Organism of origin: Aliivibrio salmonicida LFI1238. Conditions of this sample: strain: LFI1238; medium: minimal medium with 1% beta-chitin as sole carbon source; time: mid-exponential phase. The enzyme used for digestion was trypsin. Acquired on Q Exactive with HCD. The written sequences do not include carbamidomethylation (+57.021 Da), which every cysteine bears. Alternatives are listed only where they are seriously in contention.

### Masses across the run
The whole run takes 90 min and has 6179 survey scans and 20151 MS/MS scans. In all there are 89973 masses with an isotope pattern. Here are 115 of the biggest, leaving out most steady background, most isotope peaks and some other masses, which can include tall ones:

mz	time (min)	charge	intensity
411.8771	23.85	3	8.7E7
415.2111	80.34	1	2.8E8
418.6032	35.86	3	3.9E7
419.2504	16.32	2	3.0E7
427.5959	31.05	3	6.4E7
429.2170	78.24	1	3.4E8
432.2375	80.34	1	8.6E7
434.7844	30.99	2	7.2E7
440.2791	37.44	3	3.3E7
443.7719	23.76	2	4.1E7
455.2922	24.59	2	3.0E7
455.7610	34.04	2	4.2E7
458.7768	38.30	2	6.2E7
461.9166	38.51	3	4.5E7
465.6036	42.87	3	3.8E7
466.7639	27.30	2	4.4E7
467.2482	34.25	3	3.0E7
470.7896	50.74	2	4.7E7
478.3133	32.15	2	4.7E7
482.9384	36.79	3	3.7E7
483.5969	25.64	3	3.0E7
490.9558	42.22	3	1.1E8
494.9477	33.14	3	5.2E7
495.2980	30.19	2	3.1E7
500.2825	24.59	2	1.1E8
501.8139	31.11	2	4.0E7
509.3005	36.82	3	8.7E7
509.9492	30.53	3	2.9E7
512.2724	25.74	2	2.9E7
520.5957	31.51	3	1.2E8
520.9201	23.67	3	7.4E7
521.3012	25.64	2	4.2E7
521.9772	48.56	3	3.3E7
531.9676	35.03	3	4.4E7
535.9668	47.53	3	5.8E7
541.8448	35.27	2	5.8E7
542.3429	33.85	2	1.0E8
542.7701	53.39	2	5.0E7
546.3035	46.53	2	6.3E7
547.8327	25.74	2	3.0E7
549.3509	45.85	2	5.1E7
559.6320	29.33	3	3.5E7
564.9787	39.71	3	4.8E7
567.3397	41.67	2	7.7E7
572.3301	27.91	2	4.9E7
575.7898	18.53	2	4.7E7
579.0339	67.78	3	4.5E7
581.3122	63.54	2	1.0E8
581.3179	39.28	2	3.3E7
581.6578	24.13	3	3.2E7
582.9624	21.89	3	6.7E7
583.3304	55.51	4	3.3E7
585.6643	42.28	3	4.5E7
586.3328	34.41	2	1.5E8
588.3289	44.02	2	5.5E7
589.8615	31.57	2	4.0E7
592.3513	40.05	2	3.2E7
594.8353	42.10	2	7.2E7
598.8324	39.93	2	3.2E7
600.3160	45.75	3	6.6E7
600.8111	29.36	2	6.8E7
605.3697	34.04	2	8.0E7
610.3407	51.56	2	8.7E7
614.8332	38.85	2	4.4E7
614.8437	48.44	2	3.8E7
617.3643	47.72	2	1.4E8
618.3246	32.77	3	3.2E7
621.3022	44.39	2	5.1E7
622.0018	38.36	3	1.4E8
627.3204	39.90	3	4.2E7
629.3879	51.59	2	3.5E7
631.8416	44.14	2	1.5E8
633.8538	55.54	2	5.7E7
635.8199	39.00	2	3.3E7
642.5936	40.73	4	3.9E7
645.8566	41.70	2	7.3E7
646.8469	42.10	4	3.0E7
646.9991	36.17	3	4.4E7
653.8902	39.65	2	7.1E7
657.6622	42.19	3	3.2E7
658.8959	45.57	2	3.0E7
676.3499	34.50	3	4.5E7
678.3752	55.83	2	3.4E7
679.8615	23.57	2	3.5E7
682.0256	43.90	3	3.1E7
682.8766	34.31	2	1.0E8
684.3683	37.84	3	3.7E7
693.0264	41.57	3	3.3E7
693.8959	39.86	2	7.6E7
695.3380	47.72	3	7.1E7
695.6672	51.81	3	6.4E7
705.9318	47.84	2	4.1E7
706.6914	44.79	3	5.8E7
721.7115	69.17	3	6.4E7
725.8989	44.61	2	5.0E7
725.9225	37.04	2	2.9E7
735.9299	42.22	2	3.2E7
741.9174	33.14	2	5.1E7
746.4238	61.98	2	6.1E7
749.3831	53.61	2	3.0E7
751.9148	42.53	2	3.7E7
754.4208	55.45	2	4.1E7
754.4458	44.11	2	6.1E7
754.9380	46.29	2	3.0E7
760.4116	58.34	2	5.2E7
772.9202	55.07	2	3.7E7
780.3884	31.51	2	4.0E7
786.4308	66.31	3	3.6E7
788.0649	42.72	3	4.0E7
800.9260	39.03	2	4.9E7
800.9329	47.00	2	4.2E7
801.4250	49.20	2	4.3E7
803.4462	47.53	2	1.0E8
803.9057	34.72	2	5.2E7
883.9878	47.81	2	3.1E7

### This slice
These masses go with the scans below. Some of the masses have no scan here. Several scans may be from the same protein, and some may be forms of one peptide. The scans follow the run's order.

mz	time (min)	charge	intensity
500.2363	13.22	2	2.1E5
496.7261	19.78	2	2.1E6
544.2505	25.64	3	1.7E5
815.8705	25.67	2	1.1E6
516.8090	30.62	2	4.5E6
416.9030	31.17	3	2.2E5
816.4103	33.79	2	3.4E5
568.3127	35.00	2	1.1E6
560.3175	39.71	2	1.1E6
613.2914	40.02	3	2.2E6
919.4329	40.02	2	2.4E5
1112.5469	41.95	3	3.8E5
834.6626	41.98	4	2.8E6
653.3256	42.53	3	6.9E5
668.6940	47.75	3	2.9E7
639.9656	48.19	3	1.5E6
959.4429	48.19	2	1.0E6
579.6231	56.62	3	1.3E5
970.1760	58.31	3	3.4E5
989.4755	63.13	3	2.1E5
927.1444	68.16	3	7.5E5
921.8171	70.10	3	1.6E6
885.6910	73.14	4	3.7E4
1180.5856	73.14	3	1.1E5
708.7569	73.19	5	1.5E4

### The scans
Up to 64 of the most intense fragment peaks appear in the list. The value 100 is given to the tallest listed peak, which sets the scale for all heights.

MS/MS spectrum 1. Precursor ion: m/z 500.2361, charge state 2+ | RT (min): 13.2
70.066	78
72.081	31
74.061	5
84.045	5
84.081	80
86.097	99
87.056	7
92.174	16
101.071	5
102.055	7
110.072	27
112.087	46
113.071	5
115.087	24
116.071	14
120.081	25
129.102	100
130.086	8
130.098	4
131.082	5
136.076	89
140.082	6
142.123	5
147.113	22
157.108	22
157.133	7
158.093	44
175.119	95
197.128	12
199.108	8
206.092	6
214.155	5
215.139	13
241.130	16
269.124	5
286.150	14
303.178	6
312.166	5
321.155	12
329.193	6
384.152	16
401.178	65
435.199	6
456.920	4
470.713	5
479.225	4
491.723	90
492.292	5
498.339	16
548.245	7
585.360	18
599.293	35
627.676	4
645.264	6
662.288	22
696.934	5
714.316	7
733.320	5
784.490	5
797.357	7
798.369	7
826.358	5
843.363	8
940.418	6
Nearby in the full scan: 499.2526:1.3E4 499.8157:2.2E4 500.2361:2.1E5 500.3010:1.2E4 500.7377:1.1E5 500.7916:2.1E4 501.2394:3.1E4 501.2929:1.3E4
Identified fragments:
| m/z | ion |
|---|---|
| 175.119 | y1 |
| 599.293 | y4 |
| 714.316 | y5 |
| 843.363 | y6 |
| 286.150 | b2 |
| 401.178 | b3 |
| 548.245 | b4 |
| 662.288 | b5 |
| 157.108 | y1-H2O |
| 158.093 | y1-NH3 |
| 321.155 | y2-NH3 |
| 435.199 | y3-NH3 |
| 269.124 | b2-NH3 |
| 384.152 | b3-NH3 |
| 645.264 | b5-NH3 |
| 491.723 | precursor-NH3^2 |
| 84.045 | E-H2O immonium |
| 87.056 | N immonium |
| 102.055 | E immonium |
| 112.087 | R-NH3 immonium |
| 120.081 | F immonium |
| 136.076 | Y immonium |
Suggested sequence: REDFNYR (0.99)
Protein: Glutaredoxin 1 (grxA, B6EHQ4)

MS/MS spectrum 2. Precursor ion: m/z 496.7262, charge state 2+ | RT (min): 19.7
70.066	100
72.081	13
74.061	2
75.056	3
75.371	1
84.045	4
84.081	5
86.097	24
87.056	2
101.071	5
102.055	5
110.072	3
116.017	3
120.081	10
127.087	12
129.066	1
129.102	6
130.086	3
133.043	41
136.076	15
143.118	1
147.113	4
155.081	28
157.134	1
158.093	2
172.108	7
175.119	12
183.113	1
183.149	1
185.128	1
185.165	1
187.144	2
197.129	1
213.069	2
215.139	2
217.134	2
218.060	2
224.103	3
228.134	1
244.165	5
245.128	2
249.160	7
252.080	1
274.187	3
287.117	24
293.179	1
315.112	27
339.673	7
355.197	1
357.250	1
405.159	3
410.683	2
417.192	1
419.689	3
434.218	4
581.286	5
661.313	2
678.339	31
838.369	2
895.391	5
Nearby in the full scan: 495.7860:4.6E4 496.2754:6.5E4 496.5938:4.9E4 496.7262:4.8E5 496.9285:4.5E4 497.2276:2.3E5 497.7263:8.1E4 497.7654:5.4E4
Identified fragments:
| m/z | ion |
|---|---|
| 175.119 | y1 |
| 274.187 | y2 |
| 434.218 | y3 |
| 581.286 | y4 |
| 678.339 | y5 |
| 339.673 | y5^2 |
| 838.369 | y6 |
| 419.689 | y6^2 |
| 895.391 | y7 |
| 155.081 | b2 |
| 315.112 | b3 |
| 158.093 | y1-NH3 |
| 417.192 | y3-NH3 |
| 661.313 | y5-NH3 |
| 127.087 | a2 |
| 287.117 | a3 |
| 217.134 | internal PF-CO |
| 218.060 | internal GC |
| 245.128 | internal PF |
| 405.159 | internal CPF |
| 70.066 | P immonium |
| 72.081 | V immonium |
| 120.081 | F immonium |
| 133.043 | C(cam) immonium |
Suggested sequence: PGCPFCVR (0.99)
Protein: Glutaredoxin 1 (grxA, B6EHQ4)

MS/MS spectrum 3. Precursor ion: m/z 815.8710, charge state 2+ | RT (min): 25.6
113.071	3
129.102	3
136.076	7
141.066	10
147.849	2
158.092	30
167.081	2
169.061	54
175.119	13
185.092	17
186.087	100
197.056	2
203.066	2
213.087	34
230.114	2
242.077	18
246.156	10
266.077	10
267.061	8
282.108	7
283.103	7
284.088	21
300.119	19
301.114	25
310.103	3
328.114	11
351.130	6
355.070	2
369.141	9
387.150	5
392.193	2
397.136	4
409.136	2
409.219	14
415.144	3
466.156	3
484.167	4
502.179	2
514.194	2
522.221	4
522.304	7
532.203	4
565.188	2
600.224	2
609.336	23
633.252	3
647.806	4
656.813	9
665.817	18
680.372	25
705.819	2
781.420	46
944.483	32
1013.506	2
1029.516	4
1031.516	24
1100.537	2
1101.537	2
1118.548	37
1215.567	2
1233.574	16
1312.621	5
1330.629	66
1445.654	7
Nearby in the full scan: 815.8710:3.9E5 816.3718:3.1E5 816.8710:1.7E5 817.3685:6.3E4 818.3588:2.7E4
Identified fragments:
| m/z | ion |
|---|---|
| 175.119 | y1 |
| 246.156 | y2 |
| 409.219 | y3 |
| 522.304 | y4 |
| 609.336 | y5 |
| 680.372 | y6 |
| 781.420 | y7 |
| 944.483 | y8 |
| 1031.516 | y9 |
| 1118.548 | y10 |
| 1233.574 | y11 |
| 1330.629 | y12 |
| 665.817 | y12^2 |
| 1445.654 | y13 |
| 186.087 | b2 |
| 301.114 | b3 |
| 600.224 | b6 |
| 392.193 | y3-NH3 |
| 1013.506 | y9-H2O |
| 1100.537 | y10-H2O |
| 1215.567 | y11-H2O |
| 1312.621 | y12-H2O |
| 656.813 | y12-H2O^2 |
| 169.061 | b2-NH3 |
| 283.103 | b3-H2O |
| 284.088 | b3-NH3 |
| 158.092 | a2 |
| 185.092 | internal DP-CO |
| 203.066 | internal DS |
| 213.087 | internal DP |
| 282.108 | internal PDS-H2O |
| 300.119 | internal PDS |
| 328.114 | internal DPD |
| 387.150 | internal PDSS |
| 415.144 | internal DPDS |
| 136.076 | Y immonium |
| 1101.537 | y10-H2O isotope |
Suggested sequence: NADPDSSYTASLYAR (0.99)
Protein: Histidine biosynthesis bifunctional protein HisIE (hisI, B6EJ94)

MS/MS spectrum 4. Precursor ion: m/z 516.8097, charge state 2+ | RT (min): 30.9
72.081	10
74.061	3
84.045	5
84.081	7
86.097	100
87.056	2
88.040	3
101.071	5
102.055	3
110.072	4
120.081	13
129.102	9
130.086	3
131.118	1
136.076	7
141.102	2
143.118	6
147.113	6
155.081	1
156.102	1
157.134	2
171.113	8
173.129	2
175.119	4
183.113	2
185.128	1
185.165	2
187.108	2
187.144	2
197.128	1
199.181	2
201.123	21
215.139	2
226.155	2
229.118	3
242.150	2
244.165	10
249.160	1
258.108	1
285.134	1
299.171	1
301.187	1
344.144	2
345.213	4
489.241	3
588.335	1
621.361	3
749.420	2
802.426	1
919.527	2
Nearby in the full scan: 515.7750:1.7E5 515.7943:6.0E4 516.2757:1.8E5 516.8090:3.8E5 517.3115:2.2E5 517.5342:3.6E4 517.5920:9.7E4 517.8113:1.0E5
Identified fragments:
| m/z | ion |
|---|---|
| 147.113 | y1 |
| 244.165 | y2 |
| 345.213 | y3 |
| 621.361 | y5 |
| 749.420 | y6 |
| 919.527 | y8 |
| 171.113 | b2 |
| 129.102 | y1-H2O |
| 130.086 | y1-NH3 |
| 226.155 | y2-H2O |
| 143.118 | a2 |
| 187.144 | internal LT-CO |
| 197.128 | internal LT-H2O |
| 215.139 | internal LT |
| 242.150 | internal LQ |
| 299.171 | internal GLQ |
| 74.061 | T immonium |
| 84.045 | Q-NH3 immonium |
| 84.081 | K-NH3 immonium |
| 86.097 | L/I immonium |
| 101.071 | Q immonium |
| 136.076 | Y immonium |
Suggested sequence: IGLQYLTPK (0.99)
Protein: Phosphatidylserine decarboxylase proenzyme (psd, B6EMR5)

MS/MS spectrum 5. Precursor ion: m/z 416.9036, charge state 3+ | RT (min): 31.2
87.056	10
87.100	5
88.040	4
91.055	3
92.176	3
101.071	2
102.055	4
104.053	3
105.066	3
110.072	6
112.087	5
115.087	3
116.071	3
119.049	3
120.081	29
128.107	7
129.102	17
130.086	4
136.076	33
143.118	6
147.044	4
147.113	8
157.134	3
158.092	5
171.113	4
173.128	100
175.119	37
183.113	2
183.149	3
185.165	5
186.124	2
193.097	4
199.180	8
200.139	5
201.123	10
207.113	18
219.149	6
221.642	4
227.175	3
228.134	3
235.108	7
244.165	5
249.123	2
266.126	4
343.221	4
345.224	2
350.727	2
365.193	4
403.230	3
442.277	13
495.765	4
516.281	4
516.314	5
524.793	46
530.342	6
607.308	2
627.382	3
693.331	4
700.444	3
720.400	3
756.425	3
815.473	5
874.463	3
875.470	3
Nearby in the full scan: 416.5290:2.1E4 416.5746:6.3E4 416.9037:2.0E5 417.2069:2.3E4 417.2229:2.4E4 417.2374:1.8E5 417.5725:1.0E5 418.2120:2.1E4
Identified fragments: none
Suggested sequence: no reliable match

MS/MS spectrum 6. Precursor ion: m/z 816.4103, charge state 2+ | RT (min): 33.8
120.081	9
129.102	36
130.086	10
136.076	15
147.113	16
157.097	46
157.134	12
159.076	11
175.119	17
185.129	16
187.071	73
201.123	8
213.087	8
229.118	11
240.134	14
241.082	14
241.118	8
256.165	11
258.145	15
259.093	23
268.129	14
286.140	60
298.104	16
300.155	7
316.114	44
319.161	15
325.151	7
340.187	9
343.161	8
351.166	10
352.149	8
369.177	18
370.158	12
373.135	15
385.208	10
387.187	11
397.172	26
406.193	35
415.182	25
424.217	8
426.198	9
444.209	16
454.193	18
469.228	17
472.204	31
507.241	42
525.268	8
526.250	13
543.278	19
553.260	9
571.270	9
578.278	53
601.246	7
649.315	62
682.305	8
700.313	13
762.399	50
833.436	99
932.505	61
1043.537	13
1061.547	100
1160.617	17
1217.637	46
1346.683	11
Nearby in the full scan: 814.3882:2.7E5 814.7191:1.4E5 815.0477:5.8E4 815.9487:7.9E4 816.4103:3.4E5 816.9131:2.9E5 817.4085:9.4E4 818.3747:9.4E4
Identified fragments:
| m/z | ion |
|---|---|
| 147.113 | y1 |
| 319.161 | y3 |
| 406.193 | y4 |
| 507.241 | y5 |
| 578.278 | y6 |
| 649.315 | y7 |
| 762.399 | y8 |
| 833.436 | y9 |
| 932.505 | y10 |
| 1061.547 | y11 |
| 1160.617 | y12 |
| 1217.637 | y13 |
| 1346.683 | y14 |
| 157.097 | b2 |
| 286.140 | b3 |
| 415.182 | b4 |
| 472.204 | b5 |
| 571.270 | b6 |
| 700.313 | b7 |
| 130.086 | y1-NH3 |
| 1043.537 | y11-H2O |
| 268.129 | b3-H2O |
| 397.172 | b4-H2O |
| 454.193 | b5-H2O |
| 553.260 | b6-H2O |
| 682.305 | b7-H2O |
| 129.102 | a2 |
| 258.145 | a3 |
| 387.187 | a4 |
| 444.209 | a5 |
| 543.278 | a6 |
| 157.134 | internal AL-CO |
| 159.076 | internal GE-CO |
| 185.129 | internal AL |
| 187.071 | internal GE |
| 201.123 | internal VE-CO |
| 229.118 | internal VE |
| 241.082 | internal EE-H2O |
| 256.165 | internal ALA |
| 259.093 | internal EE |
| 298.104 | internal GEE-H2O |
| 300.155 | internal EVA |
| 316.114 | internal GEE |
| 373.135 | internal GEEG |
| 385.208 | internal GVEV |
Suggested sequence: VGEEGVEVALAATSGDK (0.99)
Protein: Histidine biosynthesis bifunctional protein HisIE (hisI, B6EJ94)

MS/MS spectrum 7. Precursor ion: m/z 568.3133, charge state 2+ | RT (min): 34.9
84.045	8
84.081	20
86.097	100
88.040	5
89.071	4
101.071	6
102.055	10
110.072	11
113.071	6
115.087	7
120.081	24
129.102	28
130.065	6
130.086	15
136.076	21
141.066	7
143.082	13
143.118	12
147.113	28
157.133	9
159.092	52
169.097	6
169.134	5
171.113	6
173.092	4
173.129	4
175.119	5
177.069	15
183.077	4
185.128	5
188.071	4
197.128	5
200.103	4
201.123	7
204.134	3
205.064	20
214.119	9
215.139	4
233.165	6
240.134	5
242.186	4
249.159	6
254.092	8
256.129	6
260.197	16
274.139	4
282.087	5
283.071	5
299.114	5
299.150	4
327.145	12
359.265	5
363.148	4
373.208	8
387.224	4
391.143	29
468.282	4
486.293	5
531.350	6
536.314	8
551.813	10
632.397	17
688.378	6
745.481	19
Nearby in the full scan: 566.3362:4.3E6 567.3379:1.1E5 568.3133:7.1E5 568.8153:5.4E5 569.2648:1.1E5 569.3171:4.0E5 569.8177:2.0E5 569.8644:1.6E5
Identified fragments:
| m/z | ion |
|---|---|
| 147.113 | y1 |
| 260.197 | y2 |
| 359.265 | y3 |
| 531.350 | y5 |
| 632.397 | y6 |
| 745.481 | y7 |
| 205.064 | b2 |
| 391.143 | b3 |
| 129.102 | y1-H2O |
| 130.086 | y1-NH3 |
| 242.186 | y2-H2O |
| 141.066 | b2-CH4SO |
| 327.145 | b3-CH4SO |
| 177.069 | a2 |
| 363.148 | a3 |
| 536.314 | precursor-CH4SO^2 |
| 143.118 | internal AV-CO |
| 171.113 | internal AV |
| 173.092 | internal TA |
| 197.128 | internal LT-H2O |
| 215.139 | internal LT |
| 256.129 | internal TTA-H2O |
| 274.139 | internal TTA |
| 373.208 | internal TTAV |
| 387.224 | internal LTTA |
| 84.081 | K-NH3 immonium |
| 86.097 | L/I immonium |
| 159.092 | W immonium |
Suggested sequence: M[Oxidation]GWLTTAVIK (0.99)
Protein: Phosphatidylserine decarboxylase proenzyme (psd, B6EMR5)

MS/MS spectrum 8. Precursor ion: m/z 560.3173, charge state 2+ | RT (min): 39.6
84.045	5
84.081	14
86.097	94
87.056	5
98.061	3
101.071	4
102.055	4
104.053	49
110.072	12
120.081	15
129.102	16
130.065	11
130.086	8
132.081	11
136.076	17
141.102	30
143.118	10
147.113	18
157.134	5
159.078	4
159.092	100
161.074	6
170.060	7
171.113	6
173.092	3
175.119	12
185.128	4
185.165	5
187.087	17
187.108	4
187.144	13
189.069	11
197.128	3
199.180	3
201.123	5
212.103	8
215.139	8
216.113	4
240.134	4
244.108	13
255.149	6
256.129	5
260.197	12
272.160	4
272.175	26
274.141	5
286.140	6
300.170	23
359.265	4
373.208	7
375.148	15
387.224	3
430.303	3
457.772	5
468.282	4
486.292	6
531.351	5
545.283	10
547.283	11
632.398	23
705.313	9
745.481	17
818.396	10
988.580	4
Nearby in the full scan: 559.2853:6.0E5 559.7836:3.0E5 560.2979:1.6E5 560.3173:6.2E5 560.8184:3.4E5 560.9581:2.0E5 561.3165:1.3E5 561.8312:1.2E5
Against scan 7, the neutral mass is about 15.99 Da lighter. Shared peaks include that scan's y1, y2, y3, y5, y6 and y7. Moved by the same mass: that scan's b2 to 189.069, b3 to 375.148.
Identified fragments:
| m/z | ion |
|---|---|
| 147.113 | y1 |
| 260.197 | y2 |
| 359.265 | y3 |
| 430.303 | y4 |
| 531.351 | y5 |
| 632.398 | y6 |
| 745.481 | y7 |
| 988.580 | y9 |
| 189.069 | b2 |
| 375.148 | b3 |
| 129.102 | y1-H2O |
| 130.086 | y1-NH3 |
| 457.772 | y8-NH3^2 |
| 161.074 | a2 |
| 143.118 | internal AV-CO |
| 171.113 | internal AV |
| 173.092 | internal TA |
| 187.144 | internal LT-CO |
| 197.128 | internal LT-H2O |
| 215.139 | internal LT |
| 216.113 | internal GW-CO |
| 244.108 | internal GW |
| 256.129 | internal TTA-H2O |
| 272.160 | internal TAV |
| 272.175 | internal WL-CO |
| 274.141 | internal TTA |
| 300.170 | internal WL |
| 373.208 | internal TTAV |
| 387.224 | internal LTTA |
| 84.081 | K-NH3 immonium |
| 86.097 | L/I immonium |
| 104.053 | M immonium |
| 159.092 | W immonium |
Suggested sequence: MGWLTTAVIK (0.99)
Protein: Phosphatidylserine decarboxylase proenzyme (psd, B6EMR5)

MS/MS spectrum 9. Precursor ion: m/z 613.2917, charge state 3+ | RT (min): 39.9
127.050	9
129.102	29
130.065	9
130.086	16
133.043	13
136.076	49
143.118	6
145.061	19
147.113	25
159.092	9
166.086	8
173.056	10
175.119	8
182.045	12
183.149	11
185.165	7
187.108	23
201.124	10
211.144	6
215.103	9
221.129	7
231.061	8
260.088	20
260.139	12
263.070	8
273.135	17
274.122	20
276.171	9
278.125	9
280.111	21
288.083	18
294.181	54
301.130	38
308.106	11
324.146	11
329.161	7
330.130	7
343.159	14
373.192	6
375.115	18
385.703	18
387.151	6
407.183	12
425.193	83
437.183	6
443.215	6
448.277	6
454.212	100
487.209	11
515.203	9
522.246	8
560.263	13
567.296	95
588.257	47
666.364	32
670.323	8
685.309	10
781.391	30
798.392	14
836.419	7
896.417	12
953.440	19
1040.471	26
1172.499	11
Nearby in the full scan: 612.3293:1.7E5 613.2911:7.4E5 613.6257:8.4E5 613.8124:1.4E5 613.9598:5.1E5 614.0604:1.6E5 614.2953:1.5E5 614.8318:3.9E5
Identified fragments:
| m/z | ion |
|---|---|
| 147.113 | y1 |
| 294.181 | y2 |
| 454.212 | y3 |
| 567.296 | y4 |
| 666.364 | y5 |
| 781.391 | y6 |
| 896.417 | y7 |
| 953.440 | y8 |
| 1040.471 | y9 |
| 425.193 | b3 |
| 588.257 | b4 |
| 685.309 | b5 |
| 343.159 | b5^2 |
| 798.392 | b6 |
| 443.215 | b7^2 |
| 1172.499 | b10 |
| 129.102 | y1-H2O |
| 130.086 | y1-NH3 |
| 276.171 | y2-H2O |
| 437.183 | y3-NH3 |
| 407.183 | b3-H2O |
| 260.139 | a2 |
| 560.263 | a4 |
| 127.050 | internal SG-H2O |
| 145.061 | internal SG |
| 173.056 | internal GD |
| 183.149 | internal PL-CO |
| 187.108 | internal DV-CO |
| 201.124 | internal LS |
| 211.144 | internal PL |
| 215.103 | internal DV |
| 231.061 | internal DD |
| 260.088 | internal SGD |
| 273.135 | internal HY-CO |
| 274.122 | internal IC |
| 280.111 | internal CF-CO |
| 288.083 | internal GDD |
| 301.130 | internal HY |
| 308.106 | internal CF |
| 324.146 | internal WH |
| 330.130 | internal DDV |
| 373.192 | internal VIC |
| 375.115 | internal SGDD |
| 387.151 | internal GDDV |
| 487.209 | internal WHY |
| 133.043 | C(cam) immonium |
| 136.076 | Y immonium |
| 159.092 | W immonium |
Suggested sequence: TWHYPLSGDDVICFK (0.99)
Protein: Phosphatidylserine decarboxylase proenzyme (psd, B6EMR5)

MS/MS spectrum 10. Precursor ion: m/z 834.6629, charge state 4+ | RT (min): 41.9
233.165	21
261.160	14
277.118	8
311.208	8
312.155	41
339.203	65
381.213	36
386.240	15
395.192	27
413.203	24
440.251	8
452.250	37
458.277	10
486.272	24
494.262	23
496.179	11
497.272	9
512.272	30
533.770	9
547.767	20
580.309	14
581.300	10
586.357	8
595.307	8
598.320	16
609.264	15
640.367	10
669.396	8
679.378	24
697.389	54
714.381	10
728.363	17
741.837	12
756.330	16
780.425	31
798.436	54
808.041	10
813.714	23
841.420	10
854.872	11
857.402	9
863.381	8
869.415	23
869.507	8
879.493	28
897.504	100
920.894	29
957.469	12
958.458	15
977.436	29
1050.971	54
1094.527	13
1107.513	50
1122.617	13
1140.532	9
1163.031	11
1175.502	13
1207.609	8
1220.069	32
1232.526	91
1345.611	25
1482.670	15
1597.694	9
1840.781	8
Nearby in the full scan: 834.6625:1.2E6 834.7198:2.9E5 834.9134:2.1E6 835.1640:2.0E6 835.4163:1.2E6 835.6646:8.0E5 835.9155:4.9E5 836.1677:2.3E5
Identified fragments:
| m/z | ion |
|---|---|
| 381.213 | y3 |
| 452.250 | y4 |
| 728.363 | y6 |
| 857.402 | y7 |
| 958.458 | y8 |
| 1175.502 | y10 |
| 1232.526 | y11 |
| 1345.611 | y12 |
| 1482.670 | y13 |
| 741.837 | y13^2 |
| 1597.694 | y14 |
| 863.381 | y15^2 |
| 1840.781 | y16 |
| 920.894 | y16^2 |
| 977.436 | y17^2 |
| 1050.971 | y18^2 |
| 1107.513 | y19^2 |
| 1220.069 | y21^2 |
| 813.714 | y21^3 |
| 386.240 | b4 |
| 697.389 | b7 |
| 798.436 | b8 |
| 897.504 | b9 |
| 1122.617 | b11 |
| 854.872 | y15-NH3^2 |
| 1163.031 | y20-NH3^2 |
| 679.378 | b7-H2O |
| 780.425 | b8-H2O |
| 879.493 | b9-H2O |
| 440.251 | b9-H2O^2 |
| 669.396 | a7 |
| 869.507 | a9 |
| 233.165 | internal IF-CO |
| 261.160 | internal IF |
| 277.118 | internal EF |
| 312.155 | internal PVD |
| 339.203 | internal PQI |
| 413.203 | internal PVDT |
| 486.272 | internal PQIF |
| 496.179 | internal DQDH |
| 512.272 | internal PVDTV |
| 714.381 | internal PQIFID |
Suggested sequence: TVGKPVDTVPQIFIDQDHIGGCTEFEAYAK (0.95); else TVGKPDVTVPQIFIDQDHIGGCTEFEAYAK (0.05)
Two adjacent residues could be the other way round.
Protein: Glutaredoxin 1 (grxA, B6EHQ4)

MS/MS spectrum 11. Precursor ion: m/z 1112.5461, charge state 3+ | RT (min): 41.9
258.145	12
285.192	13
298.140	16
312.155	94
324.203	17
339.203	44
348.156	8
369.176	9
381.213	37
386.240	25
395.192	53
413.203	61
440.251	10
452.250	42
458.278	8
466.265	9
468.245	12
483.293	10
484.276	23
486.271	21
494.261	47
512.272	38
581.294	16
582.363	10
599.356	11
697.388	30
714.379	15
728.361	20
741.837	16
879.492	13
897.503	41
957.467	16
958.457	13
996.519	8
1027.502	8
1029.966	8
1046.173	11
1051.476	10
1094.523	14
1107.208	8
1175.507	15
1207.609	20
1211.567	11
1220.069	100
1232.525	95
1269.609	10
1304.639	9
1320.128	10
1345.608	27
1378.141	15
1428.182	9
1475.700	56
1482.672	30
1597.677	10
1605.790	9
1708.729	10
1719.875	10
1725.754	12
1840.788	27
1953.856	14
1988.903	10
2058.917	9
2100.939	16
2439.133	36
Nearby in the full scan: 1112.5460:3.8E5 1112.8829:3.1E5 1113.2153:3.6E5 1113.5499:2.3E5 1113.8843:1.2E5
The same neutral mass as scan 10, at another charge and at about the same time. Shared peaks include scan 10's y8, y10, y11, y12, y13, y13^2, y16 and y21^2.
Identified fragments:
| m/z | ion |
|---|---|
| 381.213 | y3 |
| 452.250 | y4 |
| 581.294 | y5 |
| 728.361 | y6 |
| 958.457 | y8 |
| 1175.507 | y10 |
| 1232.525 | y11 |
| 1345.608 | y12 |
| 1482.672 | y13 |
| 741.837 | y13^2 |
| 1725.754 | y15 |
| 1840.788 | y16 |
| 1953.856 | y17 |
| 2100.939 | y18 |
| 2439.133 | y21 |
| 1220.069 | y21^2 |
| 1269.609 | y22^2 |
| 1320.128 | y23^2 |
| 1475.700 | y26^2 |
| 258.145 | b3 |
| 386.240 | b4 |
| 483.293 | b5 |
| 582.363 | b6 |
| 697.388 | b7 |
| 897.503 | b9 |
| 1304.639 | b24^2 |
| 1708.729 | y15-NH3 |
| 466.265 | b5-NH3 |
| 879.492 | b9-H2O |
| 440.251 | b9-H2O^2 |
| 285.192 | internal VGK |
| 312.155 | internal PVD |
| 339.203 | internal PQI |
| 348.156 | internal FEA |
| 413.203 | internal PVDT |
| 486.271 | internal PQIF |
| 512.272 | internal PVDTV |
| 599.356 | internal PQIFI |
| 714.379 | internal PQIFID |
Suggested sequence: TVGKPVDTVPQIFIDQDHIGGCTEFEAYAK (0.99)
Protein: Glutaredoxin 1 (grxA, B6EHQ4)

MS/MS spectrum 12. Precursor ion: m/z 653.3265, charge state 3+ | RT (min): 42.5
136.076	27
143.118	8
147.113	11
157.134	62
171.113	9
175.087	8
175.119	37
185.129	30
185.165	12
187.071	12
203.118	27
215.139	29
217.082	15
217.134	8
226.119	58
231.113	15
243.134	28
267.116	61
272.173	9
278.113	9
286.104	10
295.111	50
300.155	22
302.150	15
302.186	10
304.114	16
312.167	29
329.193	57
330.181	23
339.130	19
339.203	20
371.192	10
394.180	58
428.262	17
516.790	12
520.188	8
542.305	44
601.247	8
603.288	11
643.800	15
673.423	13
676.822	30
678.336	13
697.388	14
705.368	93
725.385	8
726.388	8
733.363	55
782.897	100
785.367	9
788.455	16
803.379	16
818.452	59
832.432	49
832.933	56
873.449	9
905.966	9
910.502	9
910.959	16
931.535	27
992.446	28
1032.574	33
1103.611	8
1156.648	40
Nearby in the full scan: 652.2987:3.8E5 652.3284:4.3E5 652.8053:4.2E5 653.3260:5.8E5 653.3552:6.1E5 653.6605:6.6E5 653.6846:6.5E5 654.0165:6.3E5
Identified fragments:
| m/z | ion |
|---|---|
| 175.119 | y1 |
| 678.336 | y5 |
| 992.446 | y8 |
| 603.288 | y10^2 |
| 676.822 | y11^2 |
| 733.363 | y12^2 |
| 782.897 | y13^2 |
| 832.432 | y14^2 |
| 905.966 | y15^2 |
| 295.111 | b2 |
| 394.180 | b3 |
| 231.113 | b2-CH4SO |
| 330.181 | b3-CH4SO |
| 267.116 | a2 |
| 832.933 | y14^2 isotope |
Suggested sequence: M[Oxidation]FVVIFGRPGCPFCVR (0.99)
Protein: Glutaredoxin 1 (grxA, B6EHQ4)
Another precursor seems to contribute: AISESTDVPQILYNVPGR (3+, m/z 653.68): b2 185.129, y3 329.193, y4 428.262, y5 542.305, y6 705.368, b8 803.379, y7 818.452, y8 931.535, y10 1156.648

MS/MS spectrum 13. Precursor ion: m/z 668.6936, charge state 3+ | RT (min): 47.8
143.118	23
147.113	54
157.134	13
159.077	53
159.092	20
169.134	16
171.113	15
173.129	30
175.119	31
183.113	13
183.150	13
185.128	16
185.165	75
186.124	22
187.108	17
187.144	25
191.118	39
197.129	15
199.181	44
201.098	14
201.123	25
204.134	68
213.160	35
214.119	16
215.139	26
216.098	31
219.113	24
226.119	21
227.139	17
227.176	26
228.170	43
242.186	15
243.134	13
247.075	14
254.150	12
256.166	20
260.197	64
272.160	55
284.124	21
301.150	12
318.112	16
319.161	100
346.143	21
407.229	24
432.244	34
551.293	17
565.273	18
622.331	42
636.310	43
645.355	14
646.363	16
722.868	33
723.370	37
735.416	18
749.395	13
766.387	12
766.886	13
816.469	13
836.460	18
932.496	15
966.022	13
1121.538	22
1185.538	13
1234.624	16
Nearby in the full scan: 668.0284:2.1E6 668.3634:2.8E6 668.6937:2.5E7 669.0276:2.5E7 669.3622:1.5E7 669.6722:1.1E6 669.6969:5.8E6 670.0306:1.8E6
Identified fragments: none
Suggested sequence: unknown

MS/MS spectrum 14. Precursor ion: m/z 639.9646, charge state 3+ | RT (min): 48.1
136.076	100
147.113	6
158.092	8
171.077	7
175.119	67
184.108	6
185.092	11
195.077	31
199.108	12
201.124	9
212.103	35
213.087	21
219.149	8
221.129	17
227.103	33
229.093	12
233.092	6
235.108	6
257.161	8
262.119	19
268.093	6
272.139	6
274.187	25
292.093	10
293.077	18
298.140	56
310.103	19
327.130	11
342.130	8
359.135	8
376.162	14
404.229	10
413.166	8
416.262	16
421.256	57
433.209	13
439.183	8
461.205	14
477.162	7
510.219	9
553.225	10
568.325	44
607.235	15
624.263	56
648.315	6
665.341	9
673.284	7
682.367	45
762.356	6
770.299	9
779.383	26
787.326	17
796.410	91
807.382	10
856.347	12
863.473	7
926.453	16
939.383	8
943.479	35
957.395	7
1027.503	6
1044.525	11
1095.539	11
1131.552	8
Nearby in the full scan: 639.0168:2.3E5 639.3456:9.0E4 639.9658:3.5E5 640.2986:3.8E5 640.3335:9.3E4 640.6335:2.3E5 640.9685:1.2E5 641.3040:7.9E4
Identified fragments:
| m/z | ion |
|---|---|
| 175.119 | y1 |
| 274.187 | y2 |
| 421.256 | y3 |
| 568.325 | y4 |
| 682.367 | y5 |
| 796.410 | y6 |
| 943.479 | y7 |
| 1044.525 | y8 |
| 1131.552 | y9 |
| 212.103 | b2 |
| 327.130 | b3 |
| 553.225 | b5 |
| 624.263 | b6 |
| 787.326 | b7 |
| 158.092 | y1-NH3 |
| 257.161 | y2-NH3 |
| 404.229 | y3-NH3 |
| 665.341 | y5-NH3 |
| 779.383 | y6-NH3 |
| 926.453 | y7-NH3 |
| 1027.503 | y8-NH3 |
| 195.077 | b2-NH3 |
| 310.103 | b3-NH3 |
| 607.235 | b6-NH3 |
| 770.299 | b7-NH3 |
| 856.347 | b8-H2O |
| 957.395 | b9-H2O |
| 184.108 | a2 |
| 185.092 | internal PD-CO |
| 199.108 | internal PE-CO |
| 213.087 | internal PD |
| 227.103 | internal PE |
| 229.093 | internal NN |
| 235.108 | internal AY |
| 262.119 | internal FN |
| 298.140 | internal PEA |
| 342.130 | internal DPE |
| 376.162 | internal FNN |
| 413.166 | internal DPEA |
| 439.183 | internal PDPE |
| 461.205 | internal PEAY |
| 510.219 | internal PDPEA |
| 673.284 | internal PDPEAY |
| 136.076 | Y immonium |
Suggested sequence: NPDPEAYSTFNNFFVR (0.99)
Protein: Phosphatidylserine decarboxylase proenzyme (psd, B6EMR5)

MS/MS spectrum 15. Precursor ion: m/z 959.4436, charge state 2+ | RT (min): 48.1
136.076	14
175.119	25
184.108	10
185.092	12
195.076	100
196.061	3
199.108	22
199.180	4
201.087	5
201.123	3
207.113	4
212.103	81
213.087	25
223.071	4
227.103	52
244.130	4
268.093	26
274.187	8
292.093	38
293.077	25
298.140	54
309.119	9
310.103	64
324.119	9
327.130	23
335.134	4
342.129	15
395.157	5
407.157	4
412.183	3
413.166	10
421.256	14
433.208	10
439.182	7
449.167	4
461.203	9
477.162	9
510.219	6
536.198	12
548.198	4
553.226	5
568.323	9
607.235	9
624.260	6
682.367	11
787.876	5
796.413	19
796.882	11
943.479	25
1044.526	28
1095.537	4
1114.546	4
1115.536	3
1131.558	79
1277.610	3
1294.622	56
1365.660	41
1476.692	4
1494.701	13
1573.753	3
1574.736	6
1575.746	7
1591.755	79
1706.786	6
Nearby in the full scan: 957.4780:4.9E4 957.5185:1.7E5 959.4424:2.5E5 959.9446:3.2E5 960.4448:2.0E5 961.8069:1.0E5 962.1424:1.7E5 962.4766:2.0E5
Same neutral mass as scan 14, in a different charge state and at about the same time. Recurring here: that scan's y2, y3, y4, y5, y6, y7, y8 and y9.
Identified fragments:
| m/z | ion |
|---|---|
| 175.119 | y1 |
| 274.187 | y2 |
| 421.256 | y3 |
| 568.323 | y4 |
| 682.367 | y5 |
| 796.413 | y6 |
| 943.479 | y7 |
| 1044.526 | y8 |
| 1131.558 | y9 |
| 1294.622 | y10 |
| 1365.660 | y11 |
| 1494.701 | y12 |
| 1591.755 | y13 |
| 1706.786 | y14 |
| 212.103 | b2 |
| 327.130 | b3 |
| 553.226 | b5 |
| 624.260 | b6 |
| 1476.692 | y12-H2O |
| 1573.753 | y13-H2O |
| 1574.736 | y13-NH3 |
| 195.076 | b2-NH3 |
| 309.119 | b3-H2O |
| 310.103 | b3-NH3 |
| 407.157 | b4-NH3 |
| 536.198 | b5-NH3 |
| 607.235 | b6-NH3 |
| 184.108 | a2 |
| 185.092 | internal PD-CO |
| 199.108 | internal PE-CO |
| 201.087 | internal EA |
| 213.087 | internal PD |
| 227.103 | internal PE |
| 298.140 | internal PEA |
| 324.119 | internal DPE-H2O |
| 342.129 | internal DPE |
| 413.166 | internal DPEA |
| 439.182 | internal PDPE |
| 461.203 | internal PEAY |
| 510.219 | internal PDPEA |
| 136.076 | Y immonium |
| 1575.746 | y13-NH3 isotope |
Suggested sequence: NPDPEAYSTFNNFFVR (0.99)
Protein: Phosphatidylserine decarboxylase proenzyme (psd, B6EMR5)

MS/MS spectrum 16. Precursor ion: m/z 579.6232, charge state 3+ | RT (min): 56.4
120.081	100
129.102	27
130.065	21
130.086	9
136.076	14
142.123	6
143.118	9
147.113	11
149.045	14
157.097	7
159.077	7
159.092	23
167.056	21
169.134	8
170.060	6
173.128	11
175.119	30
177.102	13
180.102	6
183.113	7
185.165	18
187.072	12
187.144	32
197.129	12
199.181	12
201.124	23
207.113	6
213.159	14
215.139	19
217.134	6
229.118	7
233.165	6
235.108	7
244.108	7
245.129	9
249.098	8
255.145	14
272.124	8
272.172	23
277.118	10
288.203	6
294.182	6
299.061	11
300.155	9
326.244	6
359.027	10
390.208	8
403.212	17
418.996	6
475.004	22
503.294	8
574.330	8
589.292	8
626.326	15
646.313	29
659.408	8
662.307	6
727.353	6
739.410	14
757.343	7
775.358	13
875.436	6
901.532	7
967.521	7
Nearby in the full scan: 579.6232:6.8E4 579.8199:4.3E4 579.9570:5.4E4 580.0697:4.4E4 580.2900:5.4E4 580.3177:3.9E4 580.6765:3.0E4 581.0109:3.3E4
Identified fragments: none
Suggested sequence: unidentified

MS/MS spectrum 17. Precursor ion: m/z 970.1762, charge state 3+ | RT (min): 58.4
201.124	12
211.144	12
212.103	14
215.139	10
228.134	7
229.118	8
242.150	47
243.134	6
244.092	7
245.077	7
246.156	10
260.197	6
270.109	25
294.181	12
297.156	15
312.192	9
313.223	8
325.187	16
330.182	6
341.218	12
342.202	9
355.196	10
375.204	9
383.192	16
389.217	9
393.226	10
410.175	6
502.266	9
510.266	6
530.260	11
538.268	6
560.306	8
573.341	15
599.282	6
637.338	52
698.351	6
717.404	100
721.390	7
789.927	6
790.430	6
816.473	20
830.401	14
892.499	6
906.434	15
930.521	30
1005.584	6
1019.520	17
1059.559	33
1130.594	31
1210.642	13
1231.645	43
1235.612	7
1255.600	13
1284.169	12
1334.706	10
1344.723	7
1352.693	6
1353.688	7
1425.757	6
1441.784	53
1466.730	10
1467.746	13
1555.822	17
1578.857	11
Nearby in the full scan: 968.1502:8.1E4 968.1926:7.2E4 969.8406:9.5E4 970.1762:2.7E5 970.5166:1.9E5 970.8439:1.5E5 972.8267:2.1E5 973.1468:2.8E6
Identified fragments:
| m/z | ion |
|---|---|
| 246.156 | y2 |
| 393.226 | y3 |
| 717.404 | y6 |
| 816.473 | y7 |
| 930.521 | y8 |
| 1059.559 | y9 |
| 1130.594 | y10 |
| 1231.645 | y11 |
| 1344.723 | y12 |
| 1441.784 | y13 |
| 721.390 | y13^2 |
| 1555.822 | y14 |
| 375.204 | b3 |
| 538.268 | b4 |
| 637.338 | b5 |
| 906.434 | b8 |
| 1019.520 | b9 |
| 510.266 | b9^2 |
| 1352.693 | b12 |
| 1466.730 | b13 |
| 573.341 | b5-CH4SO |
| 1235.612 | b11-H2O |
| 201.124 | internal DL-CO |
| 211.144 | internal PL |
| 212.103 | internal NP |
| 215.139 | internal LT |
| 228.134 | internal NL |
| 229.118 | internal DL |
| 244.092 | internal EN |
| 270.109 | internal PGD |
| 294.181 | internal PLT-H2O |
| 312.192 | internal PLT |
| 325.187 | internal NPL |
| 383.192 | internal PGDL |
| 410.175 | internal M[Oxidation]VY |
| 530.260 | internal PGDLF |
| 1353.688 | b12 isotope |
| 1467.746 | b13 isotope |
Suggested sequence: KM[Oxidation]VYVPGDLFSVNPLTAENVPNLFAR selected as M+1 (0.99)
Protein: Phosphatidylserine decarboxylase proenzyme (psd, B6EMR5)

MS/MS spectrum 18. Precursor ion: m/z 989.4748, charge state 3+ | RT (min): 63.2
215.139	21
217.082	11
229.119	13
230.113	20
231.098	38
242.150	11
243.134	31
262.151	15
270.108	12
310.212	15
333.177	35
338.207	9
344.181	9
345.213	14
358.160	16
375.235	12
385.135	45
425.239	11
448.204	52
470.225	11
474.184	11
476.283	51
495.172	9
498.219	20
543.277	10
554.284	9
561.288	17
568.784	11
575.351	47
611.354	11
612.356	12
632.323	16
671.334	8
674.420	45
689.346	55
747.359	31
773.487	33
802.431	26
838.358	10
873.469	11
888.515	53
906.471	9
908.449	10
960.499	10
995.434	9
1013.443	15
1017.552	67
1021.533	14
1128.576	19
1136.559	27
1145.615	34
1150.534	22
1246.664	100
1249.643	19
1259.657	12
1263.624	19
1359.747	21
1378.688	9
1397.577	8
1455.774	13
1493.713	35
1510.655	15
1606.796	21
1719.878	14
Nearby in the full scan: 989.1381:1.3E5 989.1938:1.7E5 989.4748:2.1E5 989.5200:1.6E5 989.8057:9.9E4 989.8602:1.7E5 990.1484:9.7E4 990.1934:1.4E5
Identified fragments: none
Suggested sequence: not identified

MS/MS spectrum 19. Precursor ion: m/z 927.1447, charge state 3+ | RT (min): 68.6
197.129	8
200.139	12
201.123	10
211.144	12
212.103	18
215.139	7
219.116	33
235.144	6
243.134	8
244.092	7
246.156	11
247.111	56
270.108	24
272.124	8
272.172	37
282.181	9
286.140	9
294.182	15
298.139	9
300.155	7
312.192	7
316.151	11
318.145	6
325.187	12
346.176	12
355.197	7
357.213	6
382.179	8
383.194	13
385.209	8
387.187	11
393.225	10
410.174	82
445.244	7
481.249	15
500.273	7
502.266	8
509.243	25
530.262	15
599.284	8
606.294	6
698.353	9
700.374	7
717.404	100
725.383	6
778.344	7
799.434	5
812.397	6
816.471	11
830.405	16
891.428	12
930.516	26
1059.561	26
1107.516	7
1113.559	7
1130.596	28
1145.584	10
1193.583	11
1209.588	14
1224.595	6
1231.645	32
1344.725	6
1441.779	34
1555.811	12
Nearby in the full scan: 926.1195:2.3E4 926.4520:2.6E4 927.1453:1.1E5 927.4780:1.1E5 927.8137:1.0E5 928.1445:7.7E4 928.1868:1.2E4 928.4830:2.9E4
Identified fragments:
| m/z | ion |
|---|---|
| 246.156 | y2 |
| 393.225 | y3 |
| 717.404 | y6 |
| 816.471 | y7 |
| 930.516 | y8 |
| 1059.561 | y9 |
| 1130.596 | y10 |
| 1231.645 | y11 |
| 1344.725 | y12 |
| 1441.779 | y13 |
| 1555.811 | y14 |
| 247.111 | b2 |
| 410.174 | b3 |
| 509.243 | b4 |
| 606.294 | b5 |
| 778.344 | b7 |
| 891.428 | b8 |
| 1224.595 | b11 |
| 700.374 | y6-NH3 |
| 1113.559 | y10-NH3 |
| 346.176 | b3-CH4SO |
| 445.244 | b4-CH4SO |
| 1107.516 | b10-H2O |
| 219.116 | a2 |
| 382.179 | a3 |
| 481.249 | a4 |
| 197.129 | internal VP |
| 211.144 | internal PL |
| 212.103 | internal NP |
| 215.139 | internal LT |
| 244.092 | internal EN |
| 270.108 | internal PGD |
| 286.140 | internal GDL |
| 294.182 | internal PLT-H2O |
| 312.192 | internal PLT |
| 325.187 | internal NPL |
| 383.194 | internal PGDL |
| 530.262 | internal PGDLF |
Suggested sequence: M[Oxidation]VYVPGDLFSVNPLTAENVPNLFAR (0.99)
Protein: Phosphatidylserine decarboxylase proenzyme (psd, B6EMR5)

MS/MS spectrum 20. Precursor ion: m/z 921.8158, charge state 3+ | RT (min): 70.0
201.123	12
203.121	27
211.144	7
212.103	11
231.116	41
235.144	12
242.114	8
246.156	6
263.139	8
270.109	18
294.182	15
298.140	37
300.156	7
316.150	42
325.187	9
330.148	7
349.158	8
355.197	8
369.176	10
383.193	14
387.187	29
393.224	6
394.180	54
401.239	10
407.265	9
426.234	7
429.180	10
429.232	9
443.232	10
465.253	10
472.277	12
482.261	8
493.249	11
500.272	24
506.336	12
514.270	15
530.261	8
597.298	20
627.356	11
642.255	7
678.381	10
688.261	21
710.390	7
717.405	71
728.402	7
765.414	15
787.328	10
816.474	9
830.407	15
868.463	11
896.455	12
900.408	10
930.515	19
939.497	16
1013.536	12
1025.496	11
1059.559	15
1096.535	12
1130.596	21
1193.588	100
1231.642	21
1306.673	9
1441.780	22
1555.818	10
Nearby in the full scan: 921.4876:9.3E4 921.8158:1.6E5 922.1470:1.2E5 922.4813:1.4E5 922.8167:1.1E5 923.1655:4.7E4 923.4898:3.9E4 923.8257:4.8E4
Compared with scan 19, the neutral mass is about 15.99 Da lighter. Shared peaks include that scan's y6, y7, y8, y9, y10, y11, y13 and y14. Shifted by that mass: scan 19's b3 to 394.180, b4 to 493.249.
Identified fragments:
| m/z | ion |
|---|---|
| 246.156 | y2 |
| 393.224 | y3 |
| 717.405 | y6 |
| 816.474 | y7 |
| 930.515 | y8 |
| 1059.559 | y9 |
| 1130.596 | y10 |
| 1231.642 | y11 |
| 1441.780 | y13 |
| 1555.818 | y14 |
| 231.116 | b2 |
| 394.180 | b3 |
| 493.249 | b4 |
| 203.121 | a2 |
| 465.253 | a4 |
| 270.109 | internal PGD |
| 325.187 | internal NPL |
| 369.176 | internal VPGD |
| 383.193 | internal PGDL |
| 426.234 | internal NPLT |
| 530.261 | internal PGDLF |
Suggested sequence: MVYVPGDLFSVNPLTAENVPNLFAR (0.99)
Protein: Phosphatidylserine decarboxylase proenzyme (psd, B6EMR5)
Another precursor seems to contribute: LSDLAPTMLALTGTAIPAEMSGDVLFK (3+, m/z 921.48): b2 201.123, y2 294.182, b3 316.150, y3 407.265, b4 429.232, b5 500.272, y4 506.336, y6 678.381, y7 765.414, y8 896.455, b10 1013.536, y9 1025.496, y10 1096.535, y11 1193.588, y12 1306.673

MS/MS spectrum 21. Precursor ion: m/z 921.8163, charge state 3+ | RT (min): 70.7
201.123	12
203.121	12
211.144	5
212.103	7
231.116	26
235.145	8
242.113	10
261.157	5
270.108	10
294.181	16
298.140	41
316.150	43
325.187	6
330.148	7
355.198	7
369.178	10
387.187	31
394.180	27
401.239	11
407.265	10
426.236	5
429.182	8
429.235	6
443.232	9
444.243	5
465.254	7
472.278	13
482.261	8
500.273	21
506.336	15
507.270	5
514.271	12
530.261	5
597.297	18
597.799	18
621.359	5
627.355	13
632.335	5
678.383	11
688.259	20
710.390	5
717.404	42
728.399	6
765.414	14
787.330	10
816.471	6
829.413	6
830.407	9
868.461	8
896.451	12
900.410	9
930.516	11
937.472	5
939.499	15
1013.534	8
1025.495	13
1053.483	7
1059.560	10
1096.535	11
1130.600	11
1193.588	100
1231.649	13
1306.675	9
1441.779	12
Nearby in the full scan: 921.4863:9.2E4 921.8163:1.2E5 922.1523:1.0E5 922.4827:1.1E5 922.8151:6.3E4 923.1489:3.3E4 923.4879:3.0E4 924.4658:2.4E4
Same precursor as scan 20. Shared peaks include that scan's b3, y6, y7, y8, y9, y10, y11 and y13.
Identified fragments:
| m/z | ion |
|---|---|
| 717.404 | y6 |
| 816.471 | y7 |
| 930.516 | y8 |
| 1059.560 | y9 |
| 1130.600 | y10 |
| 1231.649 | y11 |
| 1441.779 | y13 |
| 231.116 | b2 |
| 394.180 | b3 |
| 203.121 | a2 |
Suggested sequence: MVYVPGDLFSVNPLTAENVPNLFAR (0.90)
Protein: Phosphatidylserine decarboxylase proenzyme (psd, B6EMR5)
Another precursor seems to contribute: LSDLAPTMLALTGTAIPAEMSGDVLFK (3+, m/z 921.48): b2 201.123, y2 294.181, b3 316.150, y3 407.265, b4 429.235, b5 500.273, y4 506.336, y5 621.359, y6 678.383, y7 765.414, b8 829.413, y8 896.451, b10 1013.534, y9 1025.495, y10 1096.535, y11 1193.588, y12 1306.675

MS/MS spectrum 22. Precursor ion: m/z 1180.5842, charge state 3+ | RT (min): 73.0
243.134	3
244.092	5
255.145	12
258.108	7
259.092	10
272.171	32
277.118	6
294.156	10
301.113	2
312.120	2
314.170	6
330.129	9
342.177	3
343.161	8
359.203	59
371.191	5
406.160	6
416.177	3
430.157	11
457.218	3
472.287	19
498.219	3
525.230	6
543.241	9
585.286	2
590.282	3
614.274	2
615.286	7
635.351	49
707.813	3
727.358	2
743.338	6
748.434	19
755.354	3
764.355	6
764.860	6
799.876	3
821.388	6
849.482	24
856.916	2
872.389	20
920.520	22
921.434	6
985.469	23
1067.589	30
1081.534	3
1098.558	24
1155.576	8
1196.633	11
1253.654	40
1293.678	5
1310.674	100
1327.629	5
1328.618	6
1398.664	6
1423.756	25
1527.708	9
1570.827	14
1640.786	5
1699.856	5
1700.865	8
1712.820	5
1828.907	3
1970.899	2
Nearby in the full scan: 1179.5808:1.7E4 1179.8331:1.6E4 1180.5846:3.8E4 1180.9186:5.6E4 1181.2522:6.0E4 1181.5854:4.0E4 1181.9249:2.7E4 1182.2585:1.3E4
Identified fragments:
| m/z | ion |
|---|---|
| 272.171 | y2 |
| 359.203 | y3 |
| 472.287 | y4 |
| 635.351 | y5 |
| 748.434 | y6 |
| 849.482 | y7 |
| 920.520 | y8 |
| 1067.589 | y9 |
| 1196.633 | y10 |
| 1253.654 | y11 |
| 1310.674 | y12 |
| 1423.756 | y13 |
| 1570.827 | y14 |
| 1699.856 | y15 |
| 1828.907 | y16 |
| 294.156 | b3 |
| 457.218 | b4 |
| 615.286 | b6 |
| 743.338 | b7 |
| 872.389 | b8 |
| 985.469 | b9 |
| 1098.558 | b10 |
| 1155.576 | b11 |
| 1327.629 | b13 |
| 1398.664 | b14 |
| 1527.708 | b15 |
| 764.355 | b15^2 |
| 1640.786 | b16 |
| 255.145 | y2-NH3 |
| 342.177 | y3-NH3 |
| 1081.534 | b10-NH3 |
| 755.354 | b15-H2O^2 |
| 243.134 | internal EL |
| 244.092 | internal GDA |
| 258.108 | internal QE |
| 259.092 | internal EE |
| 277.118 | internal EF |
| 301.113 | internal GGDA |
| 312.120 | internal AEE-H2O |
| 314.170 | internal AEL |
| 330.129 | internal AEE |
| 343.161 | internal LGGD |
| 371.191 | internal QEL |
| 406.160 | internal EEF |
| 416.177 | internal SAQE |
| 764.860 | b15^2 isotope |
| 1700.865 | y15 isotope |
Suggested sequence: GHVYSAQELLGGDAELAEEFIGGEFATLYLSPR (0.99)
Protein: Phosphatidylserine decarboxylase proenzyme (psd, B6EMR5)

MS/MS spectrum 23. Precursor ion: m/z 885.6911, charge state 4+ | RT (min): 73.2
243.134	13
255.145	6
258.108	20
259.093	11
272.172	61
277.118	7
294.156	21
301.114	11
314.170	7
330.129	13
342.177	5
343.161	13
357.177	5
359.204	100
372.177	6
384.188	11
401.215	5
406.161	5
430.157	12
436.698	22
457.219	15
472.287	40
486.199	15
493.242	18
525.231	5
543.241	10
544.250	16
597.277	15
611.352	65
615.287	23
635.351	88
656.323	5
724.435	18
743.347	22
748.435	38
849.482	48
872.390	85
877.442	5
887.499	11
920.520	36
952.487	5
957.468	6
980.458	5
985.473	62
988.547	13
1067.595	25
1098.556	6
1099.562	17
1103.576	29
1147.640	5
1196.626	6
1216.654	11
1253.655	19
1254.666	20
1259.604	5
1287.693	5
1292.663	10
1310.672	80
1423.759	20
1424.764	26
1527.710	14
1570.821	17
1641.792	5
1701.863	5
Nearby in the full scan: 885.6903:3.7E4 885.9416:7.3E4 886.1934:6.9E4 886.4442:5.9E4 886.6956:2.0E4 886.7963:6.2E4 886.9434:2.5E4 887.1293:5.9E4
The same neutral mass as scan 22, at another charge and at about the same time. Recurring here: scan 22's y7, y8, y9, y10, y11, y12, y13 and y14.
Identified fragments:
| m/z | ion |
|---|---|
| 272.172 | y2 |
| 359.204 | y3 |
| 472.287 | y4 |
| 635.351 | y5 |
| 748.435 | y6 |
| 849.482 | y7 |
| 920.520 | y8 |
| 1067.595 | y9 |
| 1196.626 | y10 |
| 1253.655 | y11 |
| 1310.672 | y12 |
| 1423.759 | y13 |
| 1570.821 | y14 |
| 294.156 | b3 |
| 457.219 | b4 |
| 544.250 | b5 |
| 615.287 | b6 |
| 743.347 | b7 |
| 372.177 | b7^2 |
| 872.390 | b8 |
| 436.698 | b8^2 |
| 985.473 | b9 |
| 493.242 | b9^2 |
| 1098.556 | b10 |
| 1527.710 | b15 |
| 255.145 | y2-NH3 |
| 342.177 | y3-NH3 |
| 1292.663 | y12-H2O |
| 597.277 | b6-H2O |
| 243.134 | internal EL |
| 258.108 | internal QE |
| 259.093 | internal EE |
| 277.118 | internal EF |
| 301.114 | internal GGDA |
| 314.170 | internal AEL |
| 330.129 | internal AEE |
| 343.161 | internal LGGD |
| 357.177 | internal IGGE |
| 406.161 | internal EEF |
| 1254.666 | y11 isotope |
| 1424.764 | y13 isotope |
Suggested sequence: GHVYSAQELLGGDAELAEEFIGGEFATLYLSPR (0.99)
Protein: Phosphatidylserine decarboxylase proenzyme (psd, B6EMR5)

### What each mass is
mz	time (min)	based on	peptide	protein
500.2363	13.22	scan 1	REDFNYR	grxA
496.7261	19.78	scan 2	PGCPFCVR	grxA
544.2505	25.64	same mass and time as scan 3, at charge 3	NADPDSSYTASLYAR	hisI
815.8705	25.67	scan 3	NADPDSSYTASLYAR	hisI
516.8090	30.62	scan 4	IGLQYLTPK	psd
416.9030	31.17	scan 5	unknown	-
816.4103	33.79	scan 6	VGEEGVEVALAATSGDK	hisI
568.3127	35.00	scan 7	M[Oxidation]GWLTTAVIK	psd
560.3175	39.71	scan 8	MGWLTTAVIK	psd
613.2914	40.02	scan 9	TWHYPLSGDDVICFK	psd
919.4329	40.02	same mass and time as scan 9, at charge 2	TWHYPLSGDDVICFK	psd
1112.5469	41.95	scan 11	TVGKPVDTVPQIFIDQDHIGGCTEFEAYAK	grxA
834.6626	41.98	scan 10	TVGKPVDTVPQIFIDQDHIGGCTEFEAYAK	grxA
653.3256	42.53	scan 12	M[Oxidation]FVVIFGRPGCPFCVR	grxA
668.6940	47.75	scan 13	unknown	-
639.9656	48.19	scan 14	NPDPEAYSTFNNFFVR	psd
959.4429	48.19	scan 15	NPDPEAYSTFNNFFVR	psd
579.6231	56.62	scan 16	unknown	-
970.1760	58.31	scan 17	KM[Oxidation]VYVPGDLFSVNPLTAENVPNLFAR selected as M+1	psd
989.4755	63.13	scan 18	unknown	-
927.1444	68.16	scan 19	M[Oxidation]VYVPGDLFSVNPLTAENVPNLFAR	psd
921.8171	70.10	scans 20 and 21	MVYVPGDLFSVNPLTAENVPNLFAR	psd
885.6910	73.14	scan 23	GHVYSAQELLGGDAELAEEFIGGEFATLYLSPR	psd
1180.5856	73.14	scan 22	GHVYSAQELLGGDAELAEEFIGGEFATLYLSPR	psd
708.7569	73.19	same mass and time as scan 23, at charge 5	GHVYSAQELLGGDAELAEEFIGGEFATLYLSPR	psd

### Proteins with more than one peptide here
- Scans 1, 2, 10, 11 and 12: 4 peptides of Glutaredoxin 1 (grxA, B6EHQ4). These scans cover residues 1-16, 28-34 and 51-80 of its 87 residues.
- Scans 3 and 6: 2 peptides of Histidine biosynthesis bifunctional protein HisIE (hisI, B6EJ94). These scans cover residues 130-144 and 153-169 of its 206 residues.
- Scans 4, 7, 8, 9, 14, 15, 17, 19, 20, 21, 22 and 23: 7 peptides of Phosphatidylserine decarboxylase proenzyme (psd, B6EMR5). These scans cover residues 7-15, 30-39, 54-69, 109-141, 156-181 and 227-241 of its 287 residues.